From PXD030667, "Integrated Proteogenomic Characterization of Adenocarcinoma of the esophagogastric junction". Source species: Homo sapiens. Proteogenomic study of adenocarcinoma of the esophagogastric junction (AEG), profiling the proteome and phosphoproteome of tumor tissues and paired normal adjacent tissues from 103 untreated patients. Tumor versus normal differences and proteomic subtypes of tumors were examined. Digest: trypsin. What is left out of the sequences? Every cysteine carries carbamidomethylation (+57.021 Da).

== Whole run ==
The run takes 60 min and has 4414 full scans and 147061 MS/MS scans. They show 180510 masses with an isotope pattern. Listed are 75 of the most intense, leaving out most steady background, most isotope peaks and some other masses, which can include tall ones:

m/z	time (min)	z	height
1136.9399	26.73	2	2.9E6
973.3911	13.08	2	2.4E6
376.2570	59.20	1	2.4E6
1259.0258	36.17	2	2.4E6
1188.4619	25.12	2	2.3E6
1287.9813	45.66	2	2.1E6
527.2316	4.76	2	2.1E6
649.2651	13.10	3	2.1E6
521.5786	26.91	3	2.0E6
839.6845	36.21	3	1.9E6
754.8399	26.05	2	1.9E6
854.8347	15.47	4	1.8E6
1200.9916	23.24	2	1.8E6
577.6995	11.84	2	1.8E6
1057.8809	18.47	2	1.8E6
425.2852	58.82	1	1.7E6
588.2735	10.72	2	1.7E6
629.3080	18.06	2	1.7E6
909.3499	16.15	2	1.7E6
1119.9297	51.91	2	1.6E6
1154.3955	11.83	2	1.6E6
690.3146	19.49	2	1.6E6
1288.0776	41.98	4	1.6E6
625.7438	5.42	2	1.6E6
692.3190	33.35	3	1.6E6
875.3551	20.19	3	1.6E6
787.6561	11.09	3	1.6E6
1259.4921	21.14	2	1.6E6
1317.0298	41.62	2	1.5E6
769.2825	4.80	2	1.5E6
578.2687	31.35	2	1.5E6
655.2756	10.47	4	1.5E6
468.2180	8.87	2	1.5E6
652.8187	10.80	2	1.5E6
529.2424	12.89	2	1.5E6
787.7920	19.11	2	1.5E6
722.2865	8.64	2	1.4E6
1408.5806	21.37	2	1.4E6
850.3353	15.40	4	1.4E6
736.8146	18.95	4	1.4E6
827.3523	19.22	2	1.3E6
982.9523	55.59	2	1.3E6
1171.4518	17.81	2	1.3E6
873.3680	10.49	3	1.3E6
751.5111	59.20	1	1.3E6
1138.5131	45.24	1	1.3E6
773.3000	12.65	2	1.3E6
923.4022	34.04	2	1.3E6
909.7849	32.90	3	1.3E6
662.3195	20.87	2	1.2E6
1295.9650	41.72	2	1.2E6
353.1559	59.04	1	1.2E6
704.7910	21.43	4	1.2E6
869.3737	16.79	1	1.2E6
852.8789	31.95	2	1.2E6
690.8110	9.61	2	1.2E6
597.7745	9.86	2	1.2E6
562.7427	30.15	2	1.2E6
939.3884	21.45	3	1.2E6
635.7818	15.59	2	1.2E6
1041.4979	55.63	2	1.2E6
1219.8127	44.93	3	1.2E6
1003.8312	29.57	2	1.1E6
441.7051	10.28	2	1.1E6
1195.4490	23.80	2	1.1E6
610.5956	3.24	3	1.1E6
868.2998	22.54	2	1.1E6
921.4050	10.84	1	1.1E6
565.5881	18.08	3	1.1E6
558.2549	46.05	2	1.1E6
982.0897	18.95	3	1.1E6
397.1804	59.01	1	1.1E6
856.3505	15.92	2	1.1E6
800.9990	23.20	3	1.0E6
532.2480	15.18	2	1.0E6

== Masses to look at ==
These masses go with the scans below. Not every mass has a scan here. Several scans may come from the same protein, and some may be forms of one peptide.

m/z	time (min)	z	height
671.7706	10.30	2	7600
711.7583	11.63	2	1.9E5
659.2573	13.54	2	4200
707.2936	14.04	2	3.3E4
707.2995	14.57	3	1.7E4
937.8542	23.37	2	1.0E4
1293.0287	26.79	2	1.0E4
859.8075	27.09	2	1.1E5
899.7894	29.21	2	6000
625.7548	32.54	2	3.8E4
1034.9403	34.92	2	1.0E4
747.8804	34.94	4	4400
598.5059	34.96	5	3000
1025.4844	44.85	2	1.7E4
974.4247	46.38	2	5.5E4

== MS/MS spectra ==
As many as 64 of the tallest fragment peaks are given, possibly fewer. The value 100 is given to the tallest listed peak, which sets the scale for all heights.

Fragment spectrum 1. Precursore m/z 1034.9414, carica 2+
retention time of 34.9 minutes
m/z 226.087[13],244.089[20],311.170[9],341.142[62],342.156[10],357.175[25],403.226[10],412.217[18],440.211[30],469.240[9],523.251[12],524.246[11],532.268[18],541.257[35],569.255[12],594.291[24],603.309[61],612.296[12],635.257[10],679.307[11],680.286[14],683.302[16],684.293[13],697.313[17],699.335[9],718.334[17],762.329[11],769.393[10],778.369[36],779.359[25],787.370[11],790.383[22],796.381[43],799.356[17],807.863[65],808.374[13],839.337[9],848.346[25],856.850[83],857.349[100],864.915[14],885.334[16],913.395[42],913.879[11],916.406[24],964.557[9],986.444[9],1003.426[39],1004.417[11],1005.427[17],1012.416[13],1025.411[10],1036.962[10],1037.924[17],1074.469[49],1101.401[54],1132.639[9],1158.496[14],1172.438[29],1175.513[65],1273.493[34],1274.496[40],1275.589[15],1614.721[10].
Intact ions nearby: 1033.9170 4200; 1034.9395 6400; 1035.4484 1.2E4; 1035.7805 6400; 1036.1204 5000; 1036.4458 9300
Peak assignments: 403.226 [y3 +VER], 532.268 [y4 +E], 603.309 [y5 +A], 718.334 [y6 +D], 885.334 [y7 +S[Phospho]], 1101.401 [y9 +SE], 1172.438 [y10 +A], 1273.493 [y11 +T], 856.850 [y15²⁺], 913.395 [y16²⁺ +L], 244.089 [b2 +EN], 357.175 [b3 +L], 697.313 [b6 +PEN], 796.381 [b7 +V], 787.370 [y7-H3PO4], 916.406 [y8-H3PO4], 1003.426 [y9-H3PO4], 1074.469 [y10-H3PO4], 1175.513 [y11-H3PO4], 1614.721 [y15-H3PO4], 807.863 [y15-H3PO4²⁺], 848.346 [y15-NH3²⁺], 679.307 [b6-H2O], 680.286 [b6-NH3], 778.369 [b7-H2O], 779.359 [b7-NH3], 341.142 [int. PEN], 440.211 [int. PENV], 541.257 [int. PENVT], 612.296 [int. PENVTA], 857.349 [y15²⁺ M+1], 1274.496 [y11 M+1]
Hits: {"ENLPENVTASES[Phospho]DAEVER": "98%"}

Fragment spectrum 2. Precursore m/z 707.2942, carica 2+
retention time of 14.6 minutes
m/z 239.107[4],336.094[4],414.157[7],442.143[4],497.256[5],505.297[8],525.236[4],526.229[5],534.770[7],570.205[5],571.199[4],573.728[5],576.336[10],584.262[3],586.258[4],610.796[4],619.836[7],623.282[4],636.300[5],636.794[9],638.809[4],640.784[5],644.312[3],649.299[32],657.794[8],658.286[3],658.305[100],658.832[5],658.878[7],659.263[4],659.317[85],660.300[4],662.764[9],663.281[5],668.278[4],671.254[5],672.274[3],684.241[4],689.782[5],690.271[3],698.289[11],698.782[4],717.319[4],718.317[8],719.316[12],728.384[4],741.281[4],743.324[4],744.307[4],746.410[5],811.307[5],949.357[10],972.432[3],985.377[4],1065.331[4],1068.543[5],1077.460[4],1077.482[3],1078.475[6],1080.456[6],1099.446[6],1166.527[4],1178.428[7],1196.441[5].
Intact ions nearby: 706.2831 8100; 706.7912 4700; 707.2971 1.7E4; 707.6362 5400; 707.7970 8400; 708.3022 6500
Peak assignments: 505.297 [y5], 576.336 [y6 +A], 743.324 [y7 +S[Phospho]], 972.432 [y9 +QT], 1166.527 [y11 +GH], 442.143 [b4], 570.205 [b5 +Q], 671.254 [b6 +T], 1196.441 [b11], 662.764 [b12²⁺ +K], 746.410 [y8-H3PO4], 1068.543 [y11-H3PO4], 534.770 [y11-H3PO4²⁺], 811.307 [b8-H3PO4], 985.377 [b10-H3PO4], 1065.331 [b10-H2O], 1178.428 [b11-H2O], 414.157 [a4], 658.305 [precursor-H3PO4²⁺], 698.289 [precursor-H2O²⁺], 698.782 [precursor-NH3²⁺]
Hits: {"SCGHQTS[Phospho]ASSLKA": "95%"}

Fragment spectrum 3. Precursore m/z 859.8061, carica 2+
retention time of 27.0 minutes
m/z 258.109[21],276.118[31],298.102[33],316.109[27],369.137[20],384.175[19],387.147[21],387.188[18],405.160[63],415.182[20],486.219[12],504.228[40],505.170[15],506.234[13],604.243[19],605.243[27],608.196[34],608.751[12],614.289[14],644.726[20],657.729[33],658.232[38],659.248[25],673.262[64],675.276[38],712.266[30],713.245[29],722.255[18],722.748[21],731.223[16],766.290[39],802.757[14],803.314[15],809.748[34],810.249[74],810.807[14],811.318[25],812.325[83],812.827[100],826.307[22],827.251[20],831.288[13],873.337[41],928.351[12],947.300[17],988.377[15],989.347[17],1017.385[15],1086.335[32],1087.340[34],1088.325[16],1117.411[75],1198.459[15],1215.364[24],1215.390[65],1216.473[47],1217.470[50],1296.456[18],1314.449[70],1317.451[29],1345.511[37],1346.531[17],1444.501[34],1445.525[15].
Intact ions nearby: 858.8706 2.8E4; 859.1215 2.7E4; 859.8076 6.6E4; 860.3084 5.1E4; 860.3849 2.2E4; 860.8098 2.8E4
Peak assignments: 276.118 [y3 +GEA], 405.160 [y4 +E], 504.228 [y5 +V], 387.188 [b4], 604.243 [b6 +GC], 675.276 [b7 +A], 1086.335 [b10 +S[Phospho]ED], 1215.390 [b11 +E], 1314.449 [b12 +V], 258.109 [y3-H2O], 387.147 [y4-H2O], 486.219 [y5-H2O], 1017.385 [y10-H3PO4], 873.337 [b9-H3PO4], 988.377 [b10-H3PO4], 1117.411 [b11-H3PO4], 1216.473 [b12-H3PO4], 1296.456 [b12-H2O], 1345.511 [b13-H3PO4], 810.807 [precursor-H3PO4²⁺], 415.182 [int. EVEG], 1087.340 [b10 M+1], 1217.470 [b12-H3PO4 M+1]
Hits: {"AVSEGCAS[Phospho]EDEVEGEA": "99%"}

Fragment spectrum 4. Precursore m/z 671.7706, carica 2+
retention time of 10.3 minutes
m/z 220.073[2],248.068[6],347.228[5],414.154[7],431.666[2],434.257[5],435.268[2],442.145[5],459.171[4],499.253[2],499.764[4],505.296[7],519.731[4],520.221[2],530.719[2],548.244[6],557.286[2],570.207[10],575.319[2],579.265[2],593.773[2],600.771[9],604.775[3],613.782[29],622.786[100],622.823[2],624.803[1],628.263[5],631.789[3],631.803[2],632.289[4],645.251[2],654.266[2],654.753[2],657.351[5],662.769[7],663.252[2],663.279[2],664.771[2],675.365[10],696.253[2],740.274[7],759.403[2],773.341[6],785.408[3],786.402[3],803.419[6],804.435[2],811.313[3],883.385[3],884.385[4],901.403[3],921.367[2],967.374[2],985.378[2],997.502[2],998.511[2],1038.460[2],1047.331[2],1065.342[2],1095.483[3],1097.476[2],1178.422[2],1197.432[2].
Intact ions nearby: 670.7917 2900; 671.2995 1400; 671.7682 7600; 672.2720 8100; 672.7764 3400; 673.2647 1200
Against scan 2, the neutral mass is about 71.05 Da lighter. Recurring here: scan 2's b4 and b5. Shifted by that mass: that scan's y5 to 434.257 (y4 here), y6 to 505.296 (y5 here), y9 to 901.403 (y8 here), y11 to 1095.483 (y10 here).
Peak assignments: 347.228 [y3 +SLK], 434.257 [y4 +S], 505.296 [y5 +A], 773.341 [y7 +TS[Phospho]], 901.403 [y8 +Q], 1038.460 [y9 +H], 519.731 [y9²⁺], 1095.483 [y10 +G], 548.244 [y10²⁺], 628.263 [y11²⁺ +C], 248.068 [b2 +SC], 442.145 [b4 +GH], 570.207 [b5 +Q], 675.365 [y7-H3PO4], 803.419 [y8-H3PO4], 883.385 [y8-H2O], 884.385 [y8-NH3], 997.502 [y10-H3PO4], 499.253 [y10-H3PO4²⁺], 579.265 [y11-H3PO4²⁺], 740.274 [b7-H3PO4], 811.313 [b8-H3PO4], 985.378 [b10-H3PO4], 1065.342 [b10-H2O], 1178.422 [b11-H2O], 220.073 [a2], 414.154 [a4], 622.786 [precursor-H3PO4²⁺], 662.769 [precursor-H2O²⁺], 663.252 [precursor-NH3²⁺], 998.511 [y10-H3PO4 M+1]
Hits: {"SCGHQTS[Phospho]ASSLK": "75%", "SCGHQT[Phospho]SASSLK": "20%"}
Same sequence; the site is what is uncertain.

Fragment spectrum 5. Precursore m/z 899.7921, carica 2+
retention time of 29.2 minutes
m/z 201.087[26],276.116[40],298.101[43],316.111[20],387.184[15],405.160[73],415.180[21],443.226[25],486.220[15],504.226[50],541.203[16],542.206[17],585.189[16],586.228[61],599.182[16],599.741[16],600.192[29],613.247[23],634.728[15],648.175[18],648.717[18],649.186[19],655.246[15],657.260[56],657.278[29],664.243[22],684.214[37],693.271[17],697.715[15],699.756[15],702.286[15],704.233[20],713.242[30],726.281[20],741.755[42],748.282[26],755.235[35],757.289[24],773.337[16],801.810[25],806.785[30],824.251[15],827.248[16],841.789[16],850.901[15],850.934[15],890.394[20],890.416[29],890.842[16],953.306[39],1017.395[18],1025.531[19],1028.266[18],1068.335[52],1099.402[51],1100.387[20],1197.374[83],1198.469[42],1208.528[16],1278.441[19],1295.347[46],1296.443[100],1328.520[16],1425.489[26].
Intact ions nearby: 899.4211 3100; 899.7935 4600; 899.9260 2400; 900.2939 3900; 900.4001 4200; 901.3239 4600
Compared with scan 3, the neutral mass is about 79.97 Da heavier. Shared peaks include that scan's y3, y4 and y5. Moved by the same mass: that scan's b6 to 684.214, b7 to 755.235, b11 to 1295.347.
Peak assignments: 276.116 [y3 +GEA], 405.160 [y4 +E], 504.226 [y5 +V], 748.282 [y7 +DE], 684.214 [b6], 755.235 [b7 +A], 1295.347 [b11], 201.087 [y2-H2O], 486.220 [y5-H2O], 1017.395 [y10-H3PO4], 586.228 [b6-H3PO4], 657.260 [b7-H3PO4], 824.251 [b8-H3PO4], 953.306 [b9-H3PO4], 1068.335 [b10-H3PO4], 1197.374 [b11-H3PO4], 1296.443 [b12-H3PO4], 1425.489 [b13-H3PO4], 298.101 [int. EGE-H2O], 316.111 [int. EGE], 415.180 [int. EVEG]
Hits: {"AVS[Phospho]EGCAS[Phospho]EDEVEGEA": "99%"}

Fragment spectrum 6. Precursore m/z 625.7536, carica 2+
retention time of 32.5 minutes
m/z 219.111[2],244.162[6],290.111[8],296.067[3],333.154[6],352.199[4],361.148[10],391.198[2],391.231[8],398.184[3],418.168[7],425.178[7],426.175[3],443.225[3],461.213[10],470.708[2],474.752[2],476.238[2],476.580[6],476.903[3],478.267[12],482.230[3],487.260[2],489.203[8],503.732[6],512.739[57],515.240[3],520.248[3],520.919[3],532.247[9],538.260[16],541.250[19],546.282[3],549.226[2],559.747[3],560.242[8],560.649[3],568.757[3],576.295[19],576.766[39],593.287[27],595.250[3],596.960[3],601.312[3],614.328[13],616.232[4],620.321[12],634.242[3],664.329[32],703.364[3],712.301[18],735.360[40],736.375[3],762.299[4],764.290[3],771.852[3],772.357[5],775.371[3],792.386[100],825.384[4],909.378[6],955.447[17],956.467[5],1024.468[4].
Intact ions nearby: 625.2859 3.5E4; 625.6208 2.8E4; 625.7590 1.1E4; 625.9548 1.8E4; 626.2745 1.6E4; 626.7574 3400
Peak assignments: 244.162 [y2 +PK], 391.231 [y3 +F], 478.267 [y4 +S], 593.287 [y5 +D], 664.329 [y6 +A], 735.360 [y7 +A], 792.386 [y8 +G], 955.447 [y9 +Y], 296.067 [b3 +AGS[Phospho]], 775.371 [y8-NH3], 1024.468 [y10-H3PO4], 512.739 [y10-H3PO4²⁺], 541.250 [y11-H3PO4²⁺], 361.148 [b4-H3PO4], 418.168 [b5-H3PO4], 489.203 [b6-H3PO4], 560.242 [b7-H3PO4], 762.299 [b9-H3PO4], 909.378 [b10-H3PO4], 576.766 [precursor-H3PO4²⁺]
Hits: {"AGS[Phospho]YGAADSFPK": "99%"}

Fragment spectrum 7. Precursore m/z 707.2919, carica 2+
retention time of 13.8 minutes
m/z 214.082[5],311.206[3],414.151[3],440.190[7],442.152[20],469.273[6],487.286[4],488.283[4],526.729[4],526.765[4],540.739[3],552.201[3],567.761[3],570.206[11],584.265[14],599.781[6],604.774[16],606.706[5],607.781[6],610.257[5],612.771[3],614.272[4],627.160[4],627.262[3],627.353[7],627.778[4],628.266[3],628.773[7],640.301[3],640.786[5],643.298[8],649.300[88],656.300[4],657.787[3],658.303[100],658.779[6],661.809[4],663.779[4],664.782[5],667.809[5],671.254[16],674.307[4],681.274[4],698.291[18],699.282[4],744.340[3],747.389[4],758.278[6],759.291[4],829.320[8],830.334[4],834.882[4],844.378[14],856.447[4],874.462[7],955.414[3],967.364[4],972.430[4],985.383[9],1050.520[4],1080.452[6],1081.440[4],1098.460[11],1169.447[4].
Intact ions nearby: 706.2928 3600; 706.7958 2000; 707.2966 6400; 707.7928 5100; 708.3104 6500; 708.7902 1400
Same precursor as scan 2. A modification may sit on another residue here, which would move the fragments between the two sites. Shared peaks include that scan's b4, b5, b6 and y9.
Peak assignments: 656.300 [y6], 844.378 [y8 +TS], 972.430 [y9 +Q], 663.779 [y12²⁺ +CGH], 442.152 [b4], 570.206 [b5 +Q], 671.254 [b6 +T], 758.278 [b7 +S], 829.320 [b8 +A], 487.286 [y5-H3PO4], 874.462 [y9-H3PO4], 955.414 [y9-NH3], 552.201 [b5-H2O], 985.383 [b10-H3PO4], 1098.460 [b11-H3PO4], 414.151 [a4], 658.303 [precursor-H3PO4²⁺], 698.291 [precursor-H2O²⁺]
Hits: {"SCGHQTSASS[Phospho]LKA": "55%", "SCGHQTSAS[Phospho]SLKA": "45%"}
Same sequence; the site is what is uncertain.

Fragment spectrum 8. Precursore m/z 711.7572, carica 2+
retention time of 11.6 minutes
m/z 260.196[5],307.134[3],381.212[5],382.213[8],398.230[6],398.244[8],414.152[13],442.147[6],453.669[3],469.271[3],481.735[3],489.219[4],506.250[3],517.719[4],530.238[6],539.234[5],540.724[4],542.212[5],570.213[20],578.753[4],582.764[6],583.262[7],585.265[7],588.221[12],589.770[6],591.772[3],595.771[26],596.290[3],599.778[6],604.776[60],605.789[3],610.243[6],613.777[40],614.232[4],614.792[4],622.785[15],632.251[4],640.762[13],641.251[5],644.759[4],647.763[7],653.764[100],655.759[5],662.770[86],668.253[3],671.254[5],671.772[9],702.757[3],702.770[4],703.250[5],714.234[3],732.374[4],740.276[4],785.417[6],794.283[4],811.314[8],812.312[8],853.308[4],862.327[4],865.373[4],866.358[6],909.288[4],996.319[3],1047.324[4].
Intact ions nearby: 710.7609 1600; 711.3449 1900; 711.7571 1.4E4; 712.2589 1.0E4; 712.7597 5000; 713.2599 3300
Compared with scan 2, this peptide measures about 8.93 Da heavier. The peaks in common include scan 2's b4, b5 and b6. Moved by the same mass: that scan's y6 to 585.265 (y5 here).
Peak assignments: 260.196 [y2 +LK], 585.265 [y5 +ASS[Phospho]], 853.308 [y7 +TS[Phospho]], 588.221 [y10²⁺ +GHQ], 668.253 [y11²⁺ +C], 442.147 [b4], 570.213 [b5 +Q], 671.254 [b6 +T], 909.288 [b8 +S[Phospho]A], 996.319 [b9 +S], 539.234 [y10-H3PO4²⁺], 740.276 [b7-H3PO4], 811.314 [b8-H3PO4], 414.152 [a4], 542.212 [a5], 662.770 [precursor-H3PO4²⁺], 702.757 [precursor-H2O²⁺], 703.250 [precursor-NH3²⁺], 812.312 [b8-H3PO4 M+1]
Hits: {"SCGHQTS[Phospho]ASS[Phospho]LK": "80%", "SCGHQT[Phospho]SASS[Phospho]LK": "10%", "SCGHQTS[Phospho]AS[Phospho]SLK": "5%"}
Same sequence; the site is what is uncertain.

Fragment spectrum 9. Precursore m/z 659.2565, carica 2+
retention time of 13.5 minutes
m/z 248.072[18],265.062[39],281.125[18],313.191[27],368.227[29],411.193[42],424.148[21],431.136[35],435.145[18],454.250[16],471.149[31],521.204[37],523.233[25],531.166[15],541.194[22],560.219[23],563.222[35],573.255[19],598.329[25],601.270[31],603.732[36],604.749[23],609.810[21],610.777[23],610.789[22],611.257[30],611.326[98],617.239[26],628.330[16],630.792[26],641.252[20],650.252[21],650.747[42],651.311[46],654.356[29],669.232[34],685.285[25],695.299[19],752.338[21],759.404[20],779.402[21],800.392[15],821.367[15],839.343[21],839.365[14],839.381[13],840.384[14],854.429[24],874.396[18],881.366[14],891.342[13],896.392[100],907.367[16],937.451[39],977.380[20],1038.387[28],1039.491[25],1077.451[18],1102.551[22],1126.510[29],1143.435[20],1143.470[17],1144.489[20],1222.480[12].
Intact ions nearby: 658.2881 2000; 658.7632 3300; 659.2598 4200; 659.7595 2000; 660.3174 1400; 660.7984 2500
Peak assignments: 695.299 [y7], 752.338 [y8 +G], 839.365 [y9 +S], 896.392 [y10 +G], 1143.435 [y12 +SC], 907.367 [b11], 313.191 [y3-H3PO4], 654.356 [y8-H3PO4], 821.367 [y9-H2O], 1038.387 [y11-H2O], 523.233 [y12-H3PO4²⁺], 563.222 [y12-H2O²⁺], 650.252 [precursor-H2O²⁺], 650.747 [precursor-NH3²⁺]
Hits: {"SSSCGSGGGGIS[Phospho]PK": "90%"}

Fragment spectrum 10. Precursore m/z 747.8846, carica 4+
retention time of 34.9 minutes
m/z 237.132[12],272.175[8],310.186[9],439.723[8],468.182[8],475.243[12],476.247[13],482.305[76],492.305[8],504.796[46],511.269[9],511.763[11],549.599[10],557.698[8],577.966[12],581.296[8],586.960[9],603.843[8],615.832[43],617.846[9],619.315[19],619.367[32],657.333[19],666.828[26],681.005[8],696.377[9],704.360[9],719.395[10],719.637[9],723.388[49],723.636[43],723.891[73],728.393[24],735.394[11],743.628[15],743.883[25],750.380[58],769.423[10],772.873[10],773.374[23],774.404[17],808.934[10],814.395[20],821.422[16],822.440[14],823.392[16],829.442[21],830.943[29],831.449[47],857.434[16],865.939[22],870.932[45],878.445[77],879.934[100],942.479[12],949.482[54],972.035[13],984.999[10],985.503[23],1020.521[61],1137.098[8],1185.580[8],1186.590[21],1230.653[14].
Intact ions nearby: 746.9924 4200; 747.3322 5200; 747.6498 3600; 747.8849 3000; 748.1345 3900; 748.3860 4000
Peak assignments: 272.175 [y2 +PR], 482.305 [y4 +PL], 619.367 [y5 +H], 310.186 [y5²⁺], 821.422 [y7 +SD], 878.445 [y8 +G], 439.723 [y8²⁺], 949.482 [y9 +A], 475.243 [y9²⁺], 1020.521 [y10 +A], 1230.653 [y12 +PL], 615.832 [y12²⁺], 237.132 [b2 +HV], 492.305 [b4 +VR], 666.828 [b11²⁺], 772.873 [b13²⁺ +PD], 823.392 [b14²⁺ +T], 879.934 [b15²⁺ +L], 586.960 [b15³⁺], 619.315 [b16³⁺ +P], 984.999 [b17²⁺ +L], 704.360 [b19³⁺ +AA], 1185.580 [b22²⁺ +GSD], 504.796 [b9-H3PO4²⁺], 1186.590 [b10-NH3], 617.846 [b11-H3PO4²⁺], 723.891 [b13-H3PO4²⁺], 774.404 [b14-H3PO4²⁺], 814.395 [b14-H2O²⁺], 830.943 [b15-H3PO4²⁺], 870.932 [b15-H2O²⁺], 723.388 [precursor-H3PO4⁴⁺], 743.628 [precursor-NH3⁴⁺], 723.636 [precursor-H3PO4⁴⁺ M+1], 743.883 [precursor-NH3⁴⁺ M+1], 831.449 [b15-H3PO4²⁺ M+1]
Hits: {"HVVRPPPRS[Phospho]PEPDTLPLAAGSDHPLPR": "99%"}

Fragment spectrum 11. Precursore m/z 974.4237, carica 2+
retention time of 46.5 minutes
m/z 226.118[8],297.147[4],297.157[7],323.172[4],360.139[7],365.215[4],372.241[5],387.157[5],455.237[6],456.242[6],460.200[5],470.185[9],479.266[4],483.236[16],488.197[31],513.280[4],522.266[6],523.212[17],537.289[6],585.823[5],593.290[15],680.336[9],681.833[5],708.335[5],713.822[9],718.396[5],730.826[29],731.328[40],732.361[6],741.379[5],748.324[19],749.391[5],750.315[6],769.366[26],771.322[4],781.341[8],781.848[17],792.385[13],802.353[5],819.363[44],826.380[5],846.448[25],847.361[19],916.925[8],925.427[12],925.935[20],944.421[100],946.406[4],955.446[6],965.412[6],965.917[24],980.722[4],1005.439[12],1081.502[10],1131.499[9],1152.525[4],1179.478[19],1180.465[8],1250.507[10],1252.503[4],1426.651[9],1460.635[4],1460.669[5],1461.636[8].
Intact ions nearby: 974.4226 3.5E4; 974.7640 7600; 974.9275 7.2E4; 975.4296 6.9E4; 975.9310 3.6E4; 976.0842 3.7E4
Against scan 6, the neutral mass is about 697.34 Da heavier. Shared peaks include that scan's y5, y8 and y9.
Peak assignments: 593.290 [y5], 792.385 [y8 +GAA], 955.446 [y9 +Y], 1179.478 [y11 +GS[Phospho]], 1250.507 [y12 +A], 1460.635 [y14 +PL], 730.826 [y14²⁺], 781.341 [y15²⁺ +T], 387.157 [b4], 488.197 [b5 +T], 769.366 [b8 +PLA], 826.380 [b9 +G], 1081.502 [y11-H3PO4], 1152.525 [y12-H3PO4], 681.833 [y14-H3PO4²⁺], 732.361 [y15-H3PO4²⁺], 470.185 [b5-H2O], 680.336 [b7-H2O], 460.200 [a5], 741.379 [a8], 925.427 [precursor-H3PO4²⁺], 965.412 [precursor-H2O²⁺], 965.917 [precursor-NH3²⁺], 360.139 [int. EET], 731.328 [y14²⁺ M+1], 925.935 [precursor-H3PO4²⁺ M+1], 1461.636 [y14 M+1]
Hits: {"GAEETPLAGS[Phospho]YGAADSFPK": "90%"}

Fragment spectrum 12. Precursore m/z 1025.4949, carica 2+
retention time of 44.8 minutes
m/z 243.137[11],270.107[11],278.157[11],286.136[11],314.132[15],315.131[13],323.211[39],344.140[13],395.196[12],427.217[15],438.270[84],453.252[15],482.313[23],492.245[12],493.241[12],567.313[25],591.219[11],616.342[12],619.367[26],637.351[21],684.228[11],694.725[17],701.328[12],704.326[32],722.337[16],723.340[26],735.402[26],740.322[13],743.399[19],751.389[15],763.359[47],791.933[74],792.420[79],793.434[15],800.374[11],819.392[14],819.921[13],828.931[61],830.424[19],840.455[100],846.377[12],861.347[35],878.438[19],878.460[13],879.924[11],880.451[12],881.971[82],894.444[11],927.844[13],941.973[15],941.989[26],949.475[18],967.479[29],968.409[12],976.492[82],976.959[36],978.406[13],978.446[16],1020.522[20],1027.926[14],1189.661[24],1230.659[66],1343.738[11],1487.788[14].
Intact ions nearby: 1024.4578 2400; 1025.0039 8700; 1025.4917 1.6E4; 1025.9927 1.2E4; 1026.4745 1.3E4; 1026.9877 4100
Relative to scan 10, this peptide measures about 938.53 Da lighter. The peaks in common include scan 10's y4, y5, y8, y9, y10 and y12.
Peak assignments: 482.313 [y4], 619.367 [y5 +H], 878.438 [y8 +GSD], 949.475 [y9 +A], 1020.522 [y10 +A], 567.313 [y11²⁺ +L], 1230.659 [y12 +P], 1343.738 [y13 +L], 828.931 [y16²⁺ +PDT], 941.989 [y18²⁺ +PE], 819.921 [y16-H2O²⁺], 722.337 [b7-H3PO4], 819.392 [b8-H3PO4], 976.492 [precursor-H3PO4²⁺], 314.132 [int. PDT], 427.217 [int. PDTL], 637.351 [int. PDTLPL]
Hits: {"S[Phospho]PEPDTLPLAAGSDHPLPR": "99%"}

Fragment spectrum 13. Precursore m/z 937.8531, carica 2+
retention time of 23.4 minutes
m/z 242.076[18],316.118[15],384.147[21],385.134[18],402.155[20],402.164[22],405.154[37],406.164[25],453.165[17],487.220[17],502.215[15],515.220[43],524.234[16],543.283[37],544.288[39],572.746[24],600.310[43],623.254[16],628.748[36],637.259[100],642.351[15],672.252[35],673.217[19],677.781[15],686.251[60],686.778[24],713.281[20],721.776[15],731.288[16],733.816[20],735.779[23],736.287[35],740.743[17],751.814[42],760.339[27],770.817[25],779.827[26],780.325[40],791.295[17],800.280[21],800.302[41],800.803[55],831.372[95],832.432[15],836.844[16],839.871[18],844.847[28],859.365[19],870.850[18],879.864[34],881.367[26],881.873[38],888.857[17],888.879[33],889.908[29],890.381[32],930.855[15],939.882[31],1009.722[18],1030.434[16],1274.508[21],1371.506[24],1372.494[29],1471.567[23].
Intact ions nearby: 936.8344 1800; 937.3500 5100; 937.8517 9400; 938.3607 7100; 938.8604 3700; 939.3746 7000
Against scan 5, this peptide measures about 76.12 Da heavier. Shared peaks include scan 5's y4. Shifted by that mass: that scan's b6 to 760.339 (b7 here), b7 to 831.372 (b8 here).
Peak assignments: 405.154 [y4], 543.283 [b5], 600.310 [b6 +G], 760.339 [b7 +C], 831.372 [b8 +A], 1371.506 [b12], 686.251 [b12²⁺], 735.779 [b13²⁺ +V], 800.302 [b14²⁺ +E], 515.220 [b10-H3PO4²⁺], 572.746 [b11-H3PO4²⁺], 637.259 [b12-H3PO4²⁺], 791.295 [b14-H2O²⁺], 779.827 [b15-H3PO4²⁺], 888.879 [precursor-H3PO4²⁺], 736.287 [b13²⁺ M+1], 780.325 [b15-H3PO4²⁺ M+1], 800.803 [b14²⁺ M+1]
Hits: {"RAVSEGCAS[Phospho]EDEVEGEA": "99%"}

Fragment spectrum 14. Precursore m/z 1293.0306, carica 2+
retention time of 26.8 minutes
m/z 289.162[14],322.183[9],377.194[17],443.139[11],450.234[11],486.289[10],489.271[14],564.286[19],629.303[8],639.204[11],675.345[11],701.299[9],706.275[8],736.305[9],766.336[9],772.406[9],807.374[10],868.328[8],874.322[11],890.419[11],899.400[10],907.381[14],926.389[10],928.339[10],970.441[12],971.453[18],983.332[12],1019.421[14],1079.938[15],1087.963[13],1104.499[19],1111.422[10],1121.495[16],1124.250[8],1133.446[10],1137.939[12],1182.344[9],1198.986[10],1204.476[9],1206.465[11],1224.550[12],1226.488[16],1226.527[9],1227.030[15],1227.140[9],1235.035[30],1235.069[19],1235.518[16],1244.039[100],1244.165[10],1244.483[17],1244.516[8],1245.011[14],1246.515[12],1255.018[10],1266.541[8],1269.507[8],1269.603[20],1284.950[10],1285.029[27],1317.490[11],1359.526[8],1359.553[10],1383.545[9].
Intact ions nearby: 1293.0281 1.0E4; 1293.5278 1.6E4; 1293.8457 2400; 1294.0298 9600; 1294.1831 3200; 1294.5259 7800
Peak assignments: 289.162 [y2 +NR], 489.271 [y4 +LS], 675.345 [y6 +GE], 890.419 [y8 +QS], 1121.495 [y11 +SGS], 322.183 [b3 +HAL], 450.234 [b4 +Q], 564.286 [b5 +N], 766.336 [b7 +SD], 926.389 [b8 +C], 1104.499 [y11-NH3], 1019.421 [y19-H3PO4²⁺], 1244.039 [precursor-H3PO4²⁺]
Hits: {"HALQNSDCT[Phospho]ELDSGSQSGELSNR": "65%", "HALQNS[Phospho]DCTELDSGSQSGELSNR": "15%"}
Same sequence; the site is what is uncertain.

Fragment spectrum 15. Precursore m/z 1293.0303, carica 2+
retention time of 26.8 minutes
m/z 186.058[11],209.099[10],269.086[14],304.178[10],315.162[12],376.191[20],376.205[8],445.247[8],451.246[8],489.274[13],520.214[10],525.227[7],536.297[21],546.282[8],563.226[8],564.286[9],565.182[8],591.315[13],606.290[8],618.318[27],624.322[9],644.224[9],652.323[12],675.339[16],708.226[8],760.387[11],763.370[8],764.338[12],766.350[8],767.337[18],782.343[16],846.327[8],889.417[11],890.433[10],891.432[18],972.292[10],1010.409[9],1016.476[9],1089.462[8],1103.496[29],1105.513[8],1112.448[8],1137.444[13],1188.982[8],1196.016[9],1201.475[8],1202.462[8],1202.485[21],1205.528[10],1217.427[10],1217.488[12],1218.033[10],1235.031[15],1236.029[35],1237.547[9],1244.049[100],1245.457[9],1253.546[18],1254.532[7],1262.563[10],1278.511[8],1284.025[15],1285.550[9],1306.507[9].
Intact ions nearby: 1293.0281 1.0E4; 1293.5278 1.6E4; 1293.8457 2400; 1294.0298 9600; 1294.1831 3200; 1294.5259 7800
Peak assignments: 376.191 [y3 +SNR], 489.274 [y4 +L], 618.318 [y5 +E], 675.339 [y6 +G], 890.433 [y8 +QS], 1201.475 [y11 +SGS[Phospho]], 1188.982 [y21²⁺], 209.099 [b2 +HA], 564.286 [b5 +LQN], 766.350 [b7 +SD], 1016.476 [y10-H3PO4], 1103.496 [y11-H3PO4], 304.178 [b3-H2O], 546.282 [b5-H2O], 1010.409 [b9-NH3], 1244.049 [precursor-H3PO4²⁺], 1284.025 [precursor-H2O²⁺], 315.162 [int. LSN]
Hits: {"HALQNSDCTELDSGS[Phospho]QSGELSNR": "60%", "HALQNSDCTELDS[Phospho]GSQSGELSNR": "15%", "HALQNSDCTELDSGSQS[Phospho]GELSNR": "15%"}
Same sequence; the site is what is uncertain.

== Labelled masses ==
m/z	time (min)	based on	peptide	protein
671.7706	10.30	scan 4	SCGHQTS[Phospho]ASSLK (site uncertain)	RRAGC
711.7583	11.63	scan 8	SCGHQTS[Phospho]ASS[Phospho]LK (site uncertain)	RRAGC
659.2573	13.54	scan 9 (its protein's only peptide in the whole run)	SSSCGSGGGGIS[Phospho]PK	CHFR (rests on one peptide)
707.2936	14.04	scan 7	SCGHQTSASS[Phospho]LKA (site uncertain)	RRAGC
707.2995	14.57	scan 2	SCGHQTS[Phospho]ASSLKA	RRAGC
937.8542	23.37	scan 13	RAVSEGCAS[Phospho]EDEVEGEA	TBC1D2
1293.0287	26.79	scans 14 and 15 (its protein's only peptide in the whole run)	HALQNSDCT[Phospho]ELDSGSQSGELSNR (uncertain)	CARD19, if the peptide is right (rests on one peptide)
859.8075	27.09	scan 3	AVSEGCAS[Phospho]EDEVEGEA	TBC1D2
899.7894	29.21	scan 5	AVS[Phospho]EGCAS[Phospho]EDEVEGEA	TBC1D2
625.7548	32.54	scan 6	AGS[Phospho]YGAADSFPK	RRAGC
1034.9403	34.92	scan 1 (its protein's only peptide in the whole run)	ENLPENVTASES[Phospho]DAEVER	NLRP2 (rests on one peptide)
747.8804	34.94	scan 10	HVVRPPPRS[Phospho]PEPDTLPLAAGSDHPLPR	FBXL19
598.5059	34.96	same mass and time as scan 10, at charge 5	HVVRPPPRS[Phospho]PEPDTLPLAAGSDHPLPR	FBXL19
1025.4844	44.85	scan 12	S[Phospho]PEPDTLPLAAGSDHPLPR	FBXL19
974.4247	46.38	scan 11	GAEETPLAGS[Phospho]YGAADSFPK	RRAGC

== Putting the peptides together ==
- Scans 2, 4, 6, 7, 8 and 11: 4 peptides of Ras-related GTP-binding protein C (RRAGC, Q9HB90). These scans cover residues 6-24 and 376-388 of its 399 residues.
- Scans 3, 5 and 13: 2 peptides of TBC1 domain family member 2A (TBC1D2, Q9BYX2). These scans cover residues 912-928 of its 928 residues.
- Scans 10 and 12: 2 peptides of F-box/LRR-repeat protein 19 (FBXL19, Q6PCT2). These scans cover residues 400-426 of its 694 residues.